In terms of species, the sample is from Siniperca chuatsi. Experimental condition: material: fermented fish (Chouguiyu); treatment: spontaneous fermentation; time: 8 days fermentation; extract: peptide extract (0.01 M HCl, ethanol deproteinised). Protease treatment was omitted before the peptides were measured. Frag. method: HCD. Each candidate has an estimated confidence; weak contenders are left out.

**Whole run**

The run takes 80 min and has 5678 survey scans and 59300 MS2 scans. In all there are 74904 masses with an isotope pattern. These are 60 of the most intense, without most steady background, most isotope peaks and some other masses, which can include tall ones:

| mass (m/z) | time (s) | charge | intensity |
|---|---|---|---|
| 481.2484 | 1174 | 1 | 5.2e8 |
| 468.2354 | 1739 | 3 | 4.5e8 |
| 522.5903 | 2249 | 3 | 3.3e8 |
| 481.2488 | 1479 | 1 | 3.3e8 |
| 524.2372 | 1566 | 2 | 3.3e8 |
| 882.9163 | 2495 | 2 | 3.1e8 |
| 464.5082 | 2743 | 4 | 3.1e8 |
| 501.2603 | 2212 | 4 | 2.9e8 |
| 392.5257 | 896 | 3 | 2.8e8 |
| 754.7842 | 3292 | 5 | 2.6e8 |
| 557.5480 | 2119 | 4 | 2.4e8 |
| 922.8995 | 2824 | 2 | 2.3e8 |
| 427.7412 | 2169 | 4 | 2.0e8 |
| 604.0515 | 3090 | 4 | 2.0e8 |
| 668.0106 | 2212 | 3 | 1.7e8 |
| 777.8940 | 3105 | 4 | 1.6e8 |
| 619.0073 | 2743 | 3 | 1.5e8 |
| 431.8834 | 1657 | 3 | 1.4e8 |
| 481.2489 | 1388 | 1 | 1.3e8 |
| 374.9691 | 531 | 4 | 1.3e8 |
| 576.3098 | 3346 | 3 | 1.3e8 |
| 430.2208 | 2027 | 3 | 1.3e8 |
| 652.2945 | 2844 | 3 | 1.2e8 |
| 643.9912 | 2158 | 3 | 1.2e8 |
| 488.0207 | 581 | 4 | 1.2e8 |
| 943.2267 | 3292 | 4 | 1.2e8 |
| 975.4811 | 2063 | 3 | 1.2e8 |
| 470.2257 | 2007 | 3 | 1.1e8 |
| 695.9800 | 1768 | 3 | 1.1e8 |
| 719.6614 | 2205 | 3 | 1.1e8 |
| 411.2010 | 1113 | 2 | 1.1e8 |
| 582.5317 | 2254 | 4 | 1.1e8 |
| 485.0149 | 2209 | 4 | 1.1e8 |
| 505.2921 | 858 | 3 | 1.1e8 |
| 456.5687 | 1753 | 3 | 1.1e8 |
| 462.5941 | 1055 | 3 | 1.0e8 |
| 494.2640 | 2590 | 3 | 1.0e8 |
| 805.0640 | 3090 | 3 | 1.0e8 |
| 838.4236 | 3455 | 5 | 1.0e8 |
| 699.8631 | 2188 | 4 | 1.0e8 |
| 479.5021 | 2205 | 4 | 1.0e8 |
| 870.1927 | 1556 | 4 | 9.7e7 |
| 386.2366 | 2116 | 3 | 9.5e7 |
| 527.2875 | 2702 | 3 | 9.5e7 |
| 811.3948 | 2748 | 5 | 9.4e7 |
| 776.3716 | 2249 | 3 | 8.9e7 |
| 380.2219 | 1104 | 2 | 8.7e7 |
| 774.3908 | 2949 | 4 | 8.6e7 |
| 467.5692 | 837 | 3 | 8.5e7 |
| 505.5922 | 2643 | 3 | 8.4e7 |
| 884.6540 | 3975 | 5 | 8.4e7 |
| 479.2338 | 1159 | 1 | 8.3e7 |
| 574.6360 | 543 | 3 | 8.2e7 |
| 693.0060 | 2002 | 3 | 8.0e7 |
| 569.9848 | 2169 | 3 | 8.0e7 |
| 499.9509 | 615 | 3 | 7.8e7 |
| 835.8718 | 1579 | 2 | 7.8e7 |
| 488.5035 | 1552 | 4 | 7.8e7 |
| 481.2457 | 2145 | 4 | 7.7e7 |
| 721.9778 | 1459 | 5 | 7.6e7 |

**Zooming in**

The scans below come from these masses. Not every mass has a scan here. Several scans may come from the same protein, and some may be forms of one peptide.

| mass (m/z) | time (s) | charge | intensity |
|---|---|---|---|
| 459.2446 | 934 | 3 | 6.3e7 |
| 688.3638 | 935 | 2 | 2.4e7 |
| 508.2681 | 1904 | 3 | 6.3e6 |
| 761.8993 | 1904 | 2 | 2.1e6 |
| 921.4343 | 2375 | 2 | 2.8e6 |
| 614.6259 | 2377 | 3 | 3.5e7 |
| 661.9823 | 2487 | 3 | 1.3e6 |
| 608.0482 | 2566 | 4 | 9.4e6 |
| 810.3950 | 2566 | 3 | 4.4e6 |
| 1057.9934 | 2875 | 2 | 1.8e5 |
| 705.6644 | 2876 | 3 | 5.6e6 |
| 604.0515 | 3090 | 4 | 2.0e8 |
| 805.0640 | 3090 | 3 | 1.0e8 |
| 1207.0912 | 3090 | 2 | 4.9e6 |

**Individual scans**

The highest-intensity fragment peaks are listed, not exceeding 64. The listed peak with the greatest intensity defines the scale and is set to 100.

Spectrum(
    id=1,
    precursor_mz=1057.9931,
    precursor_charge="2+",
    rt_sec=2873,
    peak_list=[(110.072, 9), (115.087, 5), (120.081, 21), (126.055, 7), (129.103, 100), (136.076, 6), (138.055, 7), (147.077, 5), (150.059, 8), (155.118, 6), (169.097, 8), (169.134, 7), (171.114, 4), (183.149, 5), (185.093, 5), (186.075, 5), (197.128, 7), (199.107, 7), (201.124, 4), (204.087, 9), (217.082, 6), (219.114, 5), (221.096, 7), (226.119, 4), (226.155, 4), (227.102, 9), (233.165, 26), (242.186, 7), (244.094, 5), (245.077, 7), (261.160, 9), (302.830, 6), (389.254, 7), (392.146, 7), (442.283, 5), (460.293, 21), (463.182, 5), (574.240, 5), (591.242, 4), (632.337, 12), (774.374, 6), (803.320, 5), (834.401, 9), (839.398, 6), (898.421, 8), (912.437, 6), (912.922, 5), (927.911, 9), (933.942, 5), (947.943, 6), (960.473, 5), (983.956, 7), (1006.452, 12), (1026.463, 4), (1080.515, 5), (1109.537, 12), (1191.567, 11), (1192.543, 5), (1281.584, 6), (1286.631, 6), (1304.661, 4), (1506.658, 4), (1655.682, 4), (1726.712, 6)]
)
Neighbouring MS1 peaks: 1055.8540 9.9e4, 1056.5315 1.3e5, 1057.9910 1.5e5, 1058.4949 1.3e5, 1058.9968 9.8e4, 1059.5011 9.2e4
Fragment assignments:
* 150.06 = y(1)
* 221.10 = y(2)
* 1109.54 = y(11)
* 1281.58 = y(13)
* 1655.68 = y(17)
* 1726.71 = y(18)
* 927.91 = y(19)^2
* 261.16 = b(2)
* 389.25 = b(3)
* 460.29 = b(4)
* 632.34 = b(6)
* 834.40 = b(8)
* 1006.45 = b(10)
* 1191.57 = b(12)
* 1304.66 = b(13)
* 774.37 = b(16)^2
* 912.44 = b(18)^2
* 947.94 = b(19)^2
* 442.28 = b(4)-18
* 1286.63 = b(13)-18
* 233.17 = a(2)
* 244.09 = int(AGD)
* 392.15 = int(DEF)
* 463.18 = int(ADEF)
* 120.08 = F immonium
ID: FLKAGDSDGDGKIGADEFAAM
ID confidence: secure
Source protein: Parvalbumin (D2KQG1, Siniperca chuatsi)

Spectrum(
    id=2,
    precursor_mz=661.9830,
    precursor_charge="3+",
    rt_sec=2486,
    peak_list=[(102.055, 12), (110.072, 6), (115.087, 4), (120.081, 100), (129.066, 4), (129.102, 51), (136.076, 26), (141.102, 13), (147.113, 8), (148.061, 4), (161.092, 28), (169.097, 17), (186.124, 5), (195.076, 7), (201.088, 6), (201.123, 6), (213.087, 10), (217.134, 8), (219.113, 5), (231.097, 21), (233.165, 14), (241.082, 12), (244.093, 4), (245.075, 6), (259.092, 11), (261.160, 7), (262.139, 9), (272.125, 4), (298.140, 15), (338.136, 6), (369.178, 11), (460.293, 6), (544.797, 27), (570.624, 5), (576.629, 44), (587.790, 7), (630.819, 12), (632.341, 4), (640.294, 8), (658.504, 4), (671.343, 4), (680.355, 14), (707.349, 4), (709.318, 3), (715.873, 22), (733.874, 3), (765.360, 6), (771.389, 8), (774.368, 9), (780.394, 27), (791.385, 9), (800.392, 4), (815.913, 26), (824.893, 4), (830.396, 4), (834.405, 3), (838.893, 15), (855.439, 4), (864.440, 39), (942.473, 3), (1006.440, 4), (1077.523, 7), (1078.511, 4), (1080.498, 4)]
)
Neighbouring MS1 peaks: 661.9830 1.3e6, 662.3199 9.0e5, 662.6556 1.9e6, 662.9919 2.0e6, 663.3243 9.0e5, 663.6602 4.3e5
Relative to scan 1, this peptide measures about 131.04 Da lighter. Shared peaks include scan 1's b(2), b(4), b(6), b(8), b(10) and b(16)^2.
Fragment assignments:
* 161.09 = y(2)
* 261.16 = b(2)
* 460.29 = b(4)
* 632.34 = b(6)
* 834.41 = b(8)
* 1006.44 = b(10)
* 774.37 = b(16)^2
* 838.89 = b(17)^2
* 186.12 = b(3)-18^2
* 765.36 = b(16)-18^2
* 233.17 = a(2)
* 244.09 = int(AGD)
* 102.06 = E immonium
* 120.08 = F immonium
ID: FLKAGDSDGDGKIGADEFAA
ID confidence: probable
Source protein: Parvalbumin (D2KQG1, Siniperca chuatsi)

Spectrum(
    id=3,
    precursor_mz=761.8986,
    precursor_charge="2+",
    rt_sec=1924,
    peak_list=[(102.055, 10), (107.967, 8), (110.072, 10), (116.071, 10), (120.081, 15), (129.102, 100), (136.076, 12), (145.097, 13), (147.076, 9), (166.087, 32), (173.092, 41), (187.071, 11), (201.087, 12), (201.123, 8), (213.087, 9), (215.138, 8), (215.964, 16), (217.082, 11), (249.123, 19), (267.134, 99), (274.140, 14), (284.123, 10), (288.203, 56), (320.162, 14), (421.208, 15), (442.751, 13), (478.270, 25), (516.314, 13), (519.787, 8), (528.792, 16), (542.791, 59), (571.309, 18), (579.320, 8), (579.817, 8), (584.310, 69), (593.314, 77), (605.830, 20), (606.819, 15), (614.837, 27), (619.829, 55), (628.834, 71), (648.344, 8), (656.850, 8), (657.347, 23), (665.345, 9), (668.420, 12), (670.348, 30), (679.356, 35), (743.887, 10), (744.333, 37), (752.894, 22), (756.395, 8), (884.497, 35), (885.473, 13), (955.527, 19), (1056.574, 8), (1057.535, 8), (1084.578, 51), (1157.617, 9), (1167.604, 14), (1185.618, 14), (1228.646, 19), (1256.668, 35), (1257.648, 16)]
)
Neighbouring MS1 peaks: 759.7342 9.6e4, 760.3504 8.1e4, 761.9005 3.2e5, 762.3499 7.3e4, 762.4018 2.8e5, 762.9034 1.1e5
Fragment assignments:
* 166.09 = y(1)
* 267.13 = y(2)
* 668.42 = b(7)
* 884.50 = b(9)
* 442.75 = b(9)^2
* 955.53 = b(10)
* 478.27 = b(10)^2
* 1084.58 = b(11)
* 542.79 = b(11)^2
* 1185.62 = b(12)
* 593.31 = b(12)^2
* 1256.67 = b(13)
* 628.83 = b(13)^2
* 679.36 = b(14)^2
* 249.12 = y(2)-18
* 320.16 = y(3)-18
* 421.21 = y(4)-18
* 1167.60 = b(12)-18
* 584.31 = b(12)-18^2
* 619.83 = b(13)-18^2
* 670.35 = b(14)-18^2
* 1056.57 = a(11)
* 752.89 = p-18^2
* 145.10 = int(TA-28)
* 173.09 = int(TA)
* 187.07 = int(DA)
* 201.09 = int(AE)
* 215.14 = int(LT)
* 217.08 = int(TD)
* 274.14 = int(TAT)
* 102.06 = E immonium
* 120.08 = F immonium
ID: KAGARALTDAETATF
ID confidence: secure
Source protein: Parvalbumin (D2KQG1, Siniperca chuatsi)

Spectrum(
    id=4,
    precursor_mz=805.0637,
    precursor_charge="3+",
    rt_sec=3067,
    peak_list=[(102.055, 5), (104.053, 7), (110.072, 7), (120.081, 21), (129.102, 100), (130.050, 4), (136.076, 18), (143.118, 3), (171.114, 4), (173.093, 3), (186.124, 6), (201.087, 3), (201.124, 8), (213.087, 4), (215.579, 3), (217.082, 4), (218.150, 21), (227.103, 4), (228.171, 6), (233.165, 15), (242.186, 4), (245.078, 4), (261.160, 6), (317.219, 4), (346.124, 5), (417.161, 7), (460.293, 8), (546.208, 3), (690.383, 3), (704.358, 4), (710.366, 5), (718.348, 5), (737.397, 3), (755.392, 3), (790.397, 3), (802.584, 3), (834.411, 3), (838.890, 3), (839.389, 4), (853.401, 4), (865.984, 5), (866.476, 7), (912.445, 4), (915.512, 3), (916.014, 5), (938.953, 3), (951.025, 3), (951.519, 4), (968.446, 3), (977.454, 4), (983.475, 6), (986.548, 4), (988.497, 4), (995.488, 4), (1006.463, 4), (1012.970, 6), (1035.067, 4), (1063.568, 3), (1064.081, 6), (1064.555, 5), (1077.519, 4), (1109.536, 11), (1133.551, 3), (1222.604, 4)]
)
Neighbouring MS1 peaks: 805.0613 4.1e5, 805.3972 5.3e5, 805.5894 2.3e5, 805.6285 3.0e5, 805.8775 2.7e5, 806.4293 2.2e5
Compared with scan 1, the neutral mass is about 298.20 Da heavier. Shared peaks include scan 1's b(2), b(4), b(8) and b(10).
Fragment assignments:
* 218.15 = y(2)
* 317.22 = y(3)
* 737.40 = y(7)
* 1109.54 = y(11)
* 1222.60 = y(12)
* 704.36 = y(14)^2
* 790.40 = y(16)^2
* 977.45 = y(20)^2
* 1012.97 = y(21)^2
* 718.35 = y(22)^3
* 1133.55 = y(23)^2
* 261.16 = b(2)
* 460.29 = b(4)
* 834.41 = b(8)
* 1006.46 = b(10)
* 838.89 = b(17)^2
* 983.48 = b(20)^2
* 201.12 = y(2)-17
* 839.39 = y(17)-17^2
* 968.45 = y(20)-18^2
* 186.12 = b(3)-18^2
* 938.95 = b(19)-18^2
* 233.17 = a(2)
* 102.06 = E immonium
* 104.05 = M immonium
* 120.08 = F immonium
ID: FLKAGDSDGDGKIGADEFAAMVKA
ID confidence: secure
Source protein: Parvalbumin (D2KQG1, Siniperca chuatsi)

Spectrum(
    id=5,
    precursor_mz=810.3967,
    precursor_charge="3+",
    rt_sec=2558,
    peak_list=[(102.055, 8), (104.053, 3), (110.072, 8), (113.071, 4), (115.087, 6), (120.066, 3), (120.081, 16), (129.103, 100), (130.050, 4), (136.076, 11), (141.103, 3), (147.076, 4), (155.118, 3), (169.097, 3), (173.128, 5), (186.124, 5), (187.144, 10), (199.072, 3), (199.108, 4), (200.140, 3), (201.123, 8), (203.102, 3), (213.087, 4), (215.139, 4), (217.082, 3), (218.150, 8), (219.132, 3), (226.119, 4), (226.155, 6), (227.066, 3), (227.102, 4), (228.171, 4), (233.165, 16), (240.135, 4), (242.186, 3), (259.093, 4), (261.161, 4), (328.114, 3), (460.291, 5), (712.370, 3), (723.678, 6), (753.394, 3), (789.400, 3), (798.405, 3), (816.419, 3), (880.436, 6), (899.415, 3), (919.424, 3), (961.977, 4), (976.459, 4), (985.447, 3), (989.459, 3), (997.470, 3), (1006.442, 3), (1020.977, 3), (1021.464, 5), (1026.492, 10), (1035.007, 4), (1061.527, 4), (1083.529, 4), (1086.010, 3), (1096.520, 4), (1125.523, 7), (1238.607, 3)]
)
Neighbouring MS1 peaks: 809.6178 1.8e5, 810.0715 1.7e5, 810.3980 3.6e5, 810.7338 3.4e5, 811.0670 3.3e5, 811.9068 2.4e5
Against scan 4, this peptide measures about 16.00 Da heavier. Recurring here: that scan's b(2), b(4), b(10) and y(2). Moved by the same mass, divided by the ion's charge: scan 4's y(7) to 753.39, y(11) to 1125.52, y(12) to 1238.61, y(14)^2 to 712.37, y(16)^2 to 798.41.
Fragment assignments:
* 218.15 = y(2)
* 753.39 = y(7)
* 997.47 = y(9)
* 1125.52 = y(11)
* 1238.61 = y(12)
* 712.37 = y(14)^2
* 798.41 = y(16)^2
* 899.42 = y(18)^2
* 985.45 = y(20)^2
* 1020.98 = y(21)^2
* 723.68 = y(22)^3
* 261.16 = b(2)
* 460.29 = b(4)
* 1006.44 = b(10)
* 200.14 = y(2)-18
* 201.12 = y(2)-17
* 1061.53 = y(11)-64
* 789.40 = y(16)-18^2
* 186.12 = b(3)-18^2
* 233.17 = a(2)
* 102.06 = E immonium
* 104.05 = M immonium
* 120.08 = F immonium
ID: FLKAGDSDGDGKIGADEFAAM[Oxidation]VKA
ID confidence: probable
Source protein: Parvalbumin (D2KQG1, Siniperca chuatsi)

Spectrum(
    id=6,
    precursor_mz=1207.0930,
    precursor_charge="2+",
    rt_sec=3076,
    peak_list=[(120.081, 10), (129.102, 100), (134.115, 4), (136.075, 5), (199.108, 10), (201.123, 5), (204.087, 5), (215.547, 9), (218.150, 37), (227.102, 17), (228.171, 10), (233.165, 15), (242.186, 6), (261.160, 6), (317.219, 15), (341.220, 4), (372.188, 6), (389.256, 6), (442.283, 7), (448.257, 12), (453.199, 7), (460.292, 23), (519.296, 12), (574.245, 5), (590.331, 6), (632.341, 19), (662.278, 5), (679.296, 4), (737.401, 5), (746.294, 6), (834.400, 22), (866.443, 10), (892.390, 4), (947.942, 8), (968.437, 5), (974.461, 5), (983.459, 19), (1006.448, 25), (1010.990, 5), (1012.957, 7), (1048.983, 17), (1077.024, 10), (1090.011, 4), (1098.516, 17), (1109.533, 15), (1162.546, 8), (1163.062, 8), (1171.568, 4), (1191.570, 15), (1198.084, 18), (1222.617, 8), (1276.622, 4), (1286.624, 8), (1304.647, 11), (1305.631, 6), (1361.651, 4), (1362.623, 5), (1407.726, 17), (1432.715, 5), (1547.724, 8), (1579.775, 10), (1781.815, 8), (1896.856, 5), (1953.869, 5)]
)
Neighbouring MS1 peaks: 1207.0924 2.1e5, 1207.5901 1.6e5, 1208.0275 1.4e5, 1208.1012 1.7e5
Same neutral mass as scan 4, in a different charge state and at about the same time. Recurring here: scan 4's b(10), b(20)^2, y(2), y(3), y(7), y(11), y(12) and y(21)^2.
Fragment assignments:
* 218.15 = y(2)
* 317.22 = y(3)
* 448.26 = y(4)
* 519.30 = y(5)
* 590.33 = y(6)
* 737.40 = y(7)
* 866.44 = y(8)
* 1109.53 = y(11)
* 1222.62 = y(12)
* 1407.73 = y(14)
* 1579.78 = y(16)
* 1781.82 = y(18)
* 1896.86 = y(19)
* 1953.87 = y(20)
* 1012.96 = y(21)^2
* 1077.02 = y(22)^2
* 261.16 = b(2)
* 389.26 = b(3)
* 460.29 = b(4)
* 632.34 = b(6)
* 834.40 = b(8)
* 1006.45 = b(10)
* 1191.57 = b(12)
* 1304.65 = b(13)
* 1361.65 = b(14)
* 1432.72 = b(15)
* 1547.72 = b(16)
* 947.94 = b(19)^2
* 983.46 = b(20)^2
* 1048.98 = b(21)^2
* 1098.52 = b(22)^2
* 201.12 = y(2)-17
* 968.44 = y(20)-18^2
* 442.28 = b(4)-18
* 1286.62 = b(13)-18
* 974.46 = b(20)-18^2
* 1090.01 = b(22)-17^2
* 233.17 = a(2)
* 1198.08 = p-18^2
* 228.17 = int(VK)
* 242.19 = int(LK)
* 372.19 = int(KAGD)
* 120.08 = F immonium
ID: FLKAGDSDGDGKIGADEFAAMVKA
ID confidence: secure
Source protein: Parvalbumin (D2KQG1, Siniperca chuatsi)

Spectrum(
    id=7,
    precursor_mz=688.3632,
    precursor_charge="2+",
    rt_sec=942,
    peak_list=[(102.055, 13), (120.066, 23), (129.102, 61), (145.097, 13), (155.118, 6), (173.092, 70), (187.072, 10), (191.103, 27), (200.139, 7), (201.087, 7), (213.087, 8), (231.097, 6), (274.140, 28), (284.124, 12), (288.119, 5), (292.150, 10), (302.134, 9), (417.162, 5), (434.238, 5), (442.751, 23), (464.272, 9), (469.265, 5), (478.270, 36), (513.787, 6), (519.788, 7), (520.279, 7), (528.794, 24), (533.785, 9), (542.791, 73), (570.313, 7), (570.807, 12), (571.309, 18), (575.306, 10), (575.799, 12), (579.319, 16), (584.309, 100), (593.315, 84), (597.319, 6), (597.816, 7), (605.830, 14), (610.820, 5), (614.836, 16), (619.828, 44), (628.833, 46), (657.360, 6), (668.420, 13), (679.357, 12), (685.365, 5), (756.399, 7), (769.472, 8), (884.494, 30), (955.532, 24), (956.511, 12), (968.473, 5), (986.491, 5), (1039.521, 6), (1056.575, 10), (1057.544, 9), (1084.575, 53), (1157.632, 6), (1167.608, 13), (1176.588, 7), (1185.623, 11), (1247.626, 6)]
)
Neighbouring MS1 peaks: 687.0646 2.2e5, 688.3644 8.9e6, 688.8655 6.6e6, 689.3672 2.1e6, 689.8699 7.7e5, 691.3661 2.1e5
Compared with scan 3, this peptide measures about 147.07 Da lighter. Recurring here: scan 3's b(9)^2, b(10), b(10)^2, b(11), b(11)^2, b(12), b(12)^2 and b(13)^2. Shifted by that mass: that scan's y(2) to 120.07 (y(1) here).
Fragment assignments:
* 120.07 = y(1)
* 191.10 = y(2)
* 292.15 = y(3)
* 1176.59 = y(12)
* 1247.63 = y(13)
* 200.14 = b(2)
* 668.42 = b(7)
* 769.47 = b(8)
* 884.49 = b(9)
* 442.75 = b(9)^2
* 955.53 = b(10)
* 478.27 = b(10)^2
* 1084.58 = b(11)
* 542.79 = b(11)^2
* 1185.62 = b(12)
* 593.32 = b(12)^2
* 628.83 = b(13)^2
* 102.06 = y(1)-18
* 173.09 = y(2)-18
* 274.14 = y(3)-18
* 434.24 = b(9)-17^2
* 469.27 = b(10)-18^2
* 533.79 = b(11)-18^2
* 1167.61 = b(12)-18
* 584.31 = b(12)-18^2
* 619.83 = b(13)-18^2
* 1056.58 = a(11)
* 1157.63 = a(12)
* 679.36 = p-18^2
* 187.07 = int(DA)
* 201.09 = int(AE)
* 213.09 = int(ET-18)
* 231.10 = int(ET)
* 284.12 = int(AET-18)
* 288.12 = int(TDA)
* 302.13 = int(AET)
* 417.16 = int(TDAE)
ID: KAGARALTDAETAT
ID confidence: secure
Source protein: Parvalbumin (D2KQG1, Siniperca chuatsi)

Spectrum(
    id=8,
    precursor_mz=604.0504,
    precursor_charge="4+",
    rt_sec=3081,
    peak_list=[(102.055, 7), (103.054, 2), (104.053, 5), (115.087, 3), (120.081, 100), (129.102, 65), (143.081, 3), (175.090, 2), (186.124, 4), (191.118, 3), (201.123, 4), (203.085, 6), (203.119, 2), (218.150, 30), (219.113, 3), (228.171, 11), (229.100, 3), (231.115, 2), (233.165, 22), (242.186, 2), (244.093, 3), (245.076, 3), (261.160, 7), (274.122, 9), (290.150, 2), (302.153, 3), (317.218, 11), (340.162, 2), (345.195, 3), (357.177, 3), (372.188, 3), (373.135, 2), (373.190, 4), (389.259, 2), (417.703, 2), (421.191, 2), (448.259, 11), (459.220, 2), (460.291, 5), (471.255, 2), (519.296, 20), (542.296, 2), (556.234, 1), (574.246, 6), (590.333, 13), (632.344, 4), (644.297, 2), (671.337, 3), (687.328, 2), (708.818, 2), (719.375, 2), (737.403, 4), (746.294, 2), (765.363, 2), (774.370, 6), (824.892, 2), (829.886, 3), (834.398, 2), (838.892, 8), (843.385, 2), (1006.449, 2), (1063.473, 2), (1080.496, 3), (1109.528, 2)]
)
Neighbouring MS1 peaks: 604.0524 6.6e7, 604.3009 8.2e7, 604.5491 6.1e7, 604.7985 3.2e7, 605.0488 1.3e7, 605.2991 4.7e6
Same neutral mass as scan 6, at another charge and at about the same time. Shared peaks include that scan's b(10), y(2), y(3), y(4), y(5), y(6), y(7) and y(11).
Fragment assignments:
* 218.15 = y(2)
* 317.22 = y(3)
* 448.26 = y(4)
* 519.30 = y(5)
* 590.33 = y(6)
* 737.40 = y(7)
* 1109.53 = y(11)
* 261.16 = b(2)
* 389.26 = b(3)
* 460.29 = b(4)
* 632.34 = b(6)
* 719.38 = b(7)
* 834.40 = b(8)
* 417.70 = b(8)^2
* 1006.45 = b(10)
* 1063.47 = b(11)
* 774.37 = b(16)^2
* 838.89 = b(17)^2
* 201.12 = y(2)-17
* 186.12 = b(3)-18^2
* 765.36 = b(16)-18^2
* 829.89 = b(17)-18^2
* 233.17 = a(2)
* 115.09 = int(AA-28)
* 143.08 = int(AA)
* 175.09 = int(AM-28)
* 191.12 = int(FA-28)
* 203.09 = int(AM)
* 203.12 = int(MV-28)
* 219.11 = int(FA)
* 228.17 = int(VK)
* 231.12 = int(MV)
* 242.19 = int(LK)
* 244.09 = int(AGD)
* 245.08 = int(DE)
* 274.12 = int(AAM)
* 290.15 = int(FAA)
* 302.15 = int(AMV)
* 357.18 = int(IGAD)
* 372.19 = int(KAGD)
* 373.14 = int(GADE)
* 373.19 = int(AAMV)
* 421.19 = int(FAAM)
* 102.06 = E immonium
* 104.05 = M immonium
* 120.08 = F immonium
ID: FLKAGDSDGDGKIGADEFAAMVKA
ID confidence: secure
Source protein: Parvalbumin (D2KQG1, Siniperca chuatsi)

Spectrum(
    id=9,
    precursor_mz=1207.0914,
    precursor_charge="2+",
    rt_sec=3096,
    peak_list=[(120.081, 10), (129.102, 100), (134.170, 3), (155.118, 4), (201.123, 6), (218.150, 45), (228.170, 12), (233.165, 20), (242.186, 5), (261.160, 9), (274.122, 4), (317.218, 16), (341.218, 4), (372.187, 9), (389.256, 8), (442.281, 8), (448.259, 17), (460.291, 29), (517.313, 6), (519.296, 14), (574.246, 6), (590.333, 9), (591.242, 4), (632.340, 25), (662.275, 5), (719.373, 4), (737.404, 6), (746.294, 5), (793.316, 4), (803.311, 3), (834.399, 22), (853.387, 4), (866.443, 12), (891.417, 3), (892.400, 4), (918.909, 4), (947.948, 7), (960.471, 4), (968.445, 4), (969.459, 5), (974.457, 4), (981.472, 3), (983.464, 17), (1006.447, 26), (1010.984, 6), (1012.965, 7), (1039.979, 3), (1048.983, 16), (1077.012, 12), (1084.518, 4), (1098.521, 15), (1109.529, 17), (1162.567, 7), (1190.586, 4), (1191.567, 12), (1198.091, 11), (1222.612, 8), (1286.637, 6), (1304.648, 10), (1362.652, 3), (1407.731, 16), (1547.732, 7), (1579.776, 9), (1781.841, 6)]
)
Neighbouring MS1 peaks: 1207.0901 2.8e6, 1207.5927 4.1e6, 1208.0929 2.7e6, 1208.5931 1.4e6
The same neutral mass as scan 4, in a different charge state and at about the same time. Shared peaks include that scan's b(10), b(20)^2, y(2), y(3), y(7), y(11), y(12) and y(21)^2.
Fragment assignments:
* 218.15 = y(2)
* 317.22 = y(3)
* 448.26 = y(4)
* 519.30 = y(5)
* 590.33 = y(6)
* 737.40 = y(7)
* 866.44 = y(8)
* 981.47 = y(9)
* 1109.53 = y(11)
* 1222.61 = y(12)
* 1407.73 = y(14)
* 1579.78 = y(16)
* 1781.84 = y(18)
* 1012.97 = y(21)^2
* 1077.01 = y(22)^2
* 261.16 = b(2)
* 389.26 = b(3)
* 460.29 = b(4)
* 517.31 = b(5)
* 632.34 = b(6)
* 719.37 = b(7)
* 834.40 = b(8)
* 891.42 = b(9)
* 1006.45 = b(10)
* 1191.57 = b(12)
* 1304.65 = b(13)
* 1547.73 = b(16)
* 947.95 = b(19)^2
* 983.46 = b(20)^2
* 1048.98 = b(21)^2
* 1098.52 = b(22)^2
* 1162.57 = b(23)^2
* 201.12 = y(2)-17
* 968.45 = y(20)-18^2
* 442.28 = b(4)-18
* 1286.64 = b(13)-18
* 974.46 = b(20)-18^2
* 1039.98 = b(21)-18^2
* 233.17 = a(2)
* 1198.09 = p-18^2
* 228.17 = int(VK)
* 242.19 = int(LK)
* 274.12 = int(AAM)
* 372.19 = int(KAGD)
* 120.08 = F immonium
ID: FLKAGDSDGDGKIGADEFAAMVKA
ID confidence: secure
Source protein: Parvalbumin (D2KQG1, Siniperca chuatsi)

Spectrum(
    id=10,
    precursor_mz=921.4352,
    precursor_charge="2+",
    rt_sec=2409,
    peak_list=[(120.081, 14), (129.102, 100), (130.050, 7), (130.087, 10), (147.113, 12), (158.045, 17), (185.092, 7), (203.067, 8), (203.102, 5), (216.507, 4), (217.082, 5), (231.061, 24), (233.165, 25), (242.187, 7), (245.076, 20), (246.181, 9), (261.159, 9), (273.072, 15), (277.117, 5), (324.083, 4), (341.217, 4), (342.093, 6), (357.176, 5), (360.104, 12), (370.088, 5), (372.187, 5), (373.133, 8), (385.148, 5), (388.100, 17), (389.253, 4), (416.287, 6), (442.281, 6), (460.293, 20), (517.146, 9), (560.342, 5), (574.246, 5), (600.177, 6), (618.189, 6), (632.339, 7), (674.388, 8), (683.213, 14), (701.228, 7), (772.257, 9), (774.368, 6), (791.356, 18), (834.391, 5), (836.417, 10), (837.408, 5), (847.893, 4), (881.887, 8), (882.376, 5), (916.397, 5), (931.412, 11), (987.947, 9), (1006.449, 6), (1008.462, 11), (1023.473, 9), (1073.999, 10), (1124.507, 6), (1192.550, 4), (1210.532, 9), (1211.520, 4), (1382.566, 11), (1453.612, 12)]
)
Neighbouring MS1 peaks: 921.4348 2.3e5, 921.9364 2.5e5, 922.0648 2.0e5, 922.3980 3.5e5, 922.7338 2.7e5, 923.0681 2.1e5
Relative to scan 2, the neutral mass is about 142.07 Da lighter. Shared peaks include that scan's b(2), b(4), b(6), b(8), b(10) and b(16)^2.
Fragment assignments:
* 836.42 = y(8)
* 1008.46 = y(10)
* 1210.53 = y(12)
* 1382.57 = y(14)
* 1453.61 = y(15)
* 791.36 = y(16)^2
* 847.89 = y(17)^2
* 261.16 = b(2)
* 389.25 = b(3)
* 460.29 = b(4)
* 632.34 = b(6)
* 834.39 = b(8)
* 1006.45 = b(10)
* 774.37 = b(16)^2
* 277.12 = y(2)-18
* 442.28 = b(4)-18
* 233.17 = a(2)
* 357.18 = int(IGAD)
* 372.19 = int(KAGD)
* 373.13 = int(GADE)
* 120.08 = F immonium
ID: FLKAGDSDGDGKIGADEF
ID confidence: probable
Source protein: Parvalbumin (D2KQG1, Siniperca chuatsi)

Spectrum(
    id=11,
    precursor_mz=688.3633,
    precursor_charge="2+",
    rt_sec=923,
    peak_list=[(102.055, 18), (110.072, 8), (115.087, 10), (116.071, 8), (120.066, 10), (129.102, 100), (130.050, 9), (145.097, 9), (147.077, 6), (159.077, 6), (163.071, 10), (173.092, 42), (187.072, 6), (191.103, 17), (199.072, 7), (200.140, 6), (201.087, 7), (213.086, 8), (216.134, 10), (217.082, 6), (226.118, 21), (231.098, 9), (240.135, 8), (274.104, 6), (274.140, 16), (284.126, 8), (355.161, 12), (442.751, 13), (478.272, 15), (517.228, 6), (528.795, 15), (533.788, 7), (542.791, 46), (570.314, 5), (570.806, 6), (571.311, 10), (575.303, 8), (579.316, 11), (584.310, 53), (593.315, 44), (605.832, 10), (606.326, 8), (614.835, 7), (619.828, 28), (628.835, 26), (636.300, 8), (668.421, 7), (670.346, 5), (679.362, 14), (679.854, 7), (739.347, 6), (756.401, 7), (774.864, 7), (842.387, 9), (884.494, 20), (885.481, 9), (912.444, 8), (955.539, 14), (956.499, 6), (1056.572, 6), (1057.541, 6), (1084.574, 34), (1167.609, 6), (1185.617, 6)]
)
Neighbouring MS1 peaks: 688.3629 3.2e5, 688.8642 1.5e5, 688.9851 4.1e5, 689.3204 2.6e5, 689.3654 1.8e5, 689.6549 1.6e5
The same precursor as scan 7 and at about the same time. Recurring here: that scan's b(10)^2, b(11), b(11)^2, b(12), b(12)^2, b(13)^2, y(1) and y(2).
Fragment assignments:
* 120.07 = y(1)
* 191.10 = y(2)
* 200.14 = b(2)
* 668.42 = b(7)
* 884.49 = b(9)
* 442.75 = b(9)^2
* 955.54 = b(10)
* 478.27 = b(10)^2
* 1084.57 = b(11)
* 542.79 = b(11)^2
* 1185.62 = b(12)
* 593.32 = b(12)^2
* 628.84 = b(13)^2
* 102.06 = y(1)-18
* 173.09 = y(2)-18
* 274.14 = y(3)-18
* 240.14 = b(3)-17
* 533.79 = b(11)-18^2
* 1167.61 = b(12)-18
* 584.31 = b(12)-18^2
* 619.83 = b(13)-18^2
* 679.36 = p-18^2
* 679.85 = p-17^2
* 159.08 = int(DA-28)
* 187.07 = int(DA)
* 199.07 = int(TD-18)
* 201.09 = int(AE)
* 213.09 = int(ET-18)
* 217.08 = int(TD)
* 231.10 = int(ET)
ID: KAGARALTDAETAT
ID confidence: secure
Source protein: Parvalbumin (D2KQG1, Siniperca chuatsi)

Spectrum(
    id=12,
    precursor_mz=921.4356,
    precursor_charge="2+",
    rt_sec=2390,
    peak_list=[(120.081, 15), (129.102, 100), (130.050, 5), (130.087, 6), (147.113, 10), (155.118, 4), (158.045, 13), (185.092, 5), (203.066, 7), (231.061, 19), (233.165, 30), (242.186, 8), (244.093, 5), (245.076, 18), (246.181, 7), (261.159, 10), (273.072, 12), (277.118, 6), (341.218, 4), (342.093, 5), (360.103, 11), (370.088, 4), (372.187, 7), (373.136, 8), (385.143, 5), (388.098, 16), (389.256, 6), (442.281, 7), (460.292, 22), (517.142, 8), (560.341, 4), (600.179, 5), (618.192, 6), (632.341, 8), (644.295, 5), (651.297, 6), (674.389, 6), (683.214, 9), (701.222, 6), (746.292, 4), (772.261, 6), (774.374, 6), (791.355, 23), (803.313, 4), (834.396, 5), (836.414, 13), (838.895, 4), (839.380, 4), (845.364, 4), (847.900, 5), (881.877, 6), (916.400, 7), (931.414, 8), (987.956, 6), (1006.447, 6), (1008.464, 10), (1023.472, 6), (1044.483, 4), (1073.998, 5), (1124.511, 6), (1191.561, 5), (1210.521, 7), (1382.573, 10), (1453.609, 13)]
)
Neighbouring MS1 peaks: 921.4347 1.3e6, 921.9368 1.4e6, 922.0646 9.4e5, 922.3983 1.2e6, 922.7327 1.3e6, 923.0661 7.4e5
Same precursor as scan 10 and at about the same time. The peaks in common include scan 10's b(16)^2, y(8), y(10), y(12), y(14), y(15), y(16)^2 and y(17)^2.
Fragment assignments:
* 651.30 = y(6)
* 836.41 = y(8)
* 1008.46 = y(10)
* 1210.52 = y(12)
* 1382.57 = y(14)
* 1453.61 = y(15)
* 791.36 = y(16)^2
* 847.90 = y(17)^2
* 261.16 = b(2)
* 389.26 = b(3)
* 460.29 = b(4)
* 632.34 = b(6)
* 834.40 = b(8)
* 1006.45 = b(10)
* 1191.56 = b(12)
* 774.37 = b(16)^2
* 838.90 = b(17)^2
* 277.12 = y(2)-18
* 839.38 = y(17)-17^2
* 442.28 = b(4)-18
* 233.17 = a(2)
* 244.09 = int(AGD)
* 372.19 = int(KAGD)
* 373.14 = int(GADE)
* 120.08 = F immonium
ID: FLKAGDSDGDGKIGADEF
ID confidence: secure
Source protein: Parvalbumin (D2KQG1, Siniperca chuatsi)

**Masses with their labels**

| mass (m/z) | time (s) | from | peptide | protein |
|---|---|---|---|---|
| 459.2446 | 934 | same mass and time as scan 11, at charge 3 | KAGARALTDAETAT | Parvalbumin (D2KQG1) |
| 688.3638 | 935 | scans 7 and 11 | KAGARALTDAETAT | Parvalbumin (D2KQG1) |
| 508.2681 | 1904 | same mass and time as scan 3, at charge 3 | KAGARALTDAETATF | Parvalbumin (D2KQG1) |
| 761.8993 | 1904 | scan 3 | KAGARALTDAETATF | Parvalbumin (D2KQG1) |
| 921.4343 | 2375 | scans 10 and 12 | FLKAGDSDGDGKIGADEF | Parvalbumin (D2KQG1) |
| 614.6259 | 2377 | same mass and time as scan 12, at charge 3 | FLKAGDSDGDGKIGADEF | Parvalbumin (D2KQG1) |
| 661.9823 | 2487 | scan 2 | FLKAGDSDGDGKIGADEFAA | Parvalbumin (D2KQG1) |
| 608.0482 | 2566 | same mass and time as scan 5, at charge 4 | FLKAGDSDGDGKIGADEFAAM[Oxidation]VKA | Parvalbumin (D2KQG1) |
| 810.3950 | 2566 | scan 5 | FLKAGDSDGDGKIGADEFAAM[Oxidation]VKA | Parvalbumin (D2KQG1) |
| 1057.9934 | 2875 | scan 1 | FLKAGDSDGDGKIGADEFAAM | Parvalbumin (D2KQG1) |
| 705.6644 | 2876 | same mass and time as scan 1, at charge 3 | FLKAGDSDGDGKIGADEFAAM | Parvalbumin (D2KQG1) |
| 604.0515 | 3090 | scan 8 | FLKAGDSDGDGKIGADEFAAMVKA | Parvalbumin (D2KQG1) |
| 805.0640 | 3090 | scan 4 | FLKAGDSDGDGKIGADEFAAMVKA | Parvalbumin (D2KQG1) |
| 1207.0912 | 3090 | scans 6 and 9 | FLKAGDSDGDGKIGADEFAAMVKA | Parvalbumin (D2KQG1) |

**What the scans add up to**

- Scans 1, 2, 3, 4, 5, 6, 7, 8, 9, 10, 11 and 12: 6 peptides of Parvalbumin (D2KQG1, Siniperca chuatsi). These scans cover residues 72-109 of its 109 residues.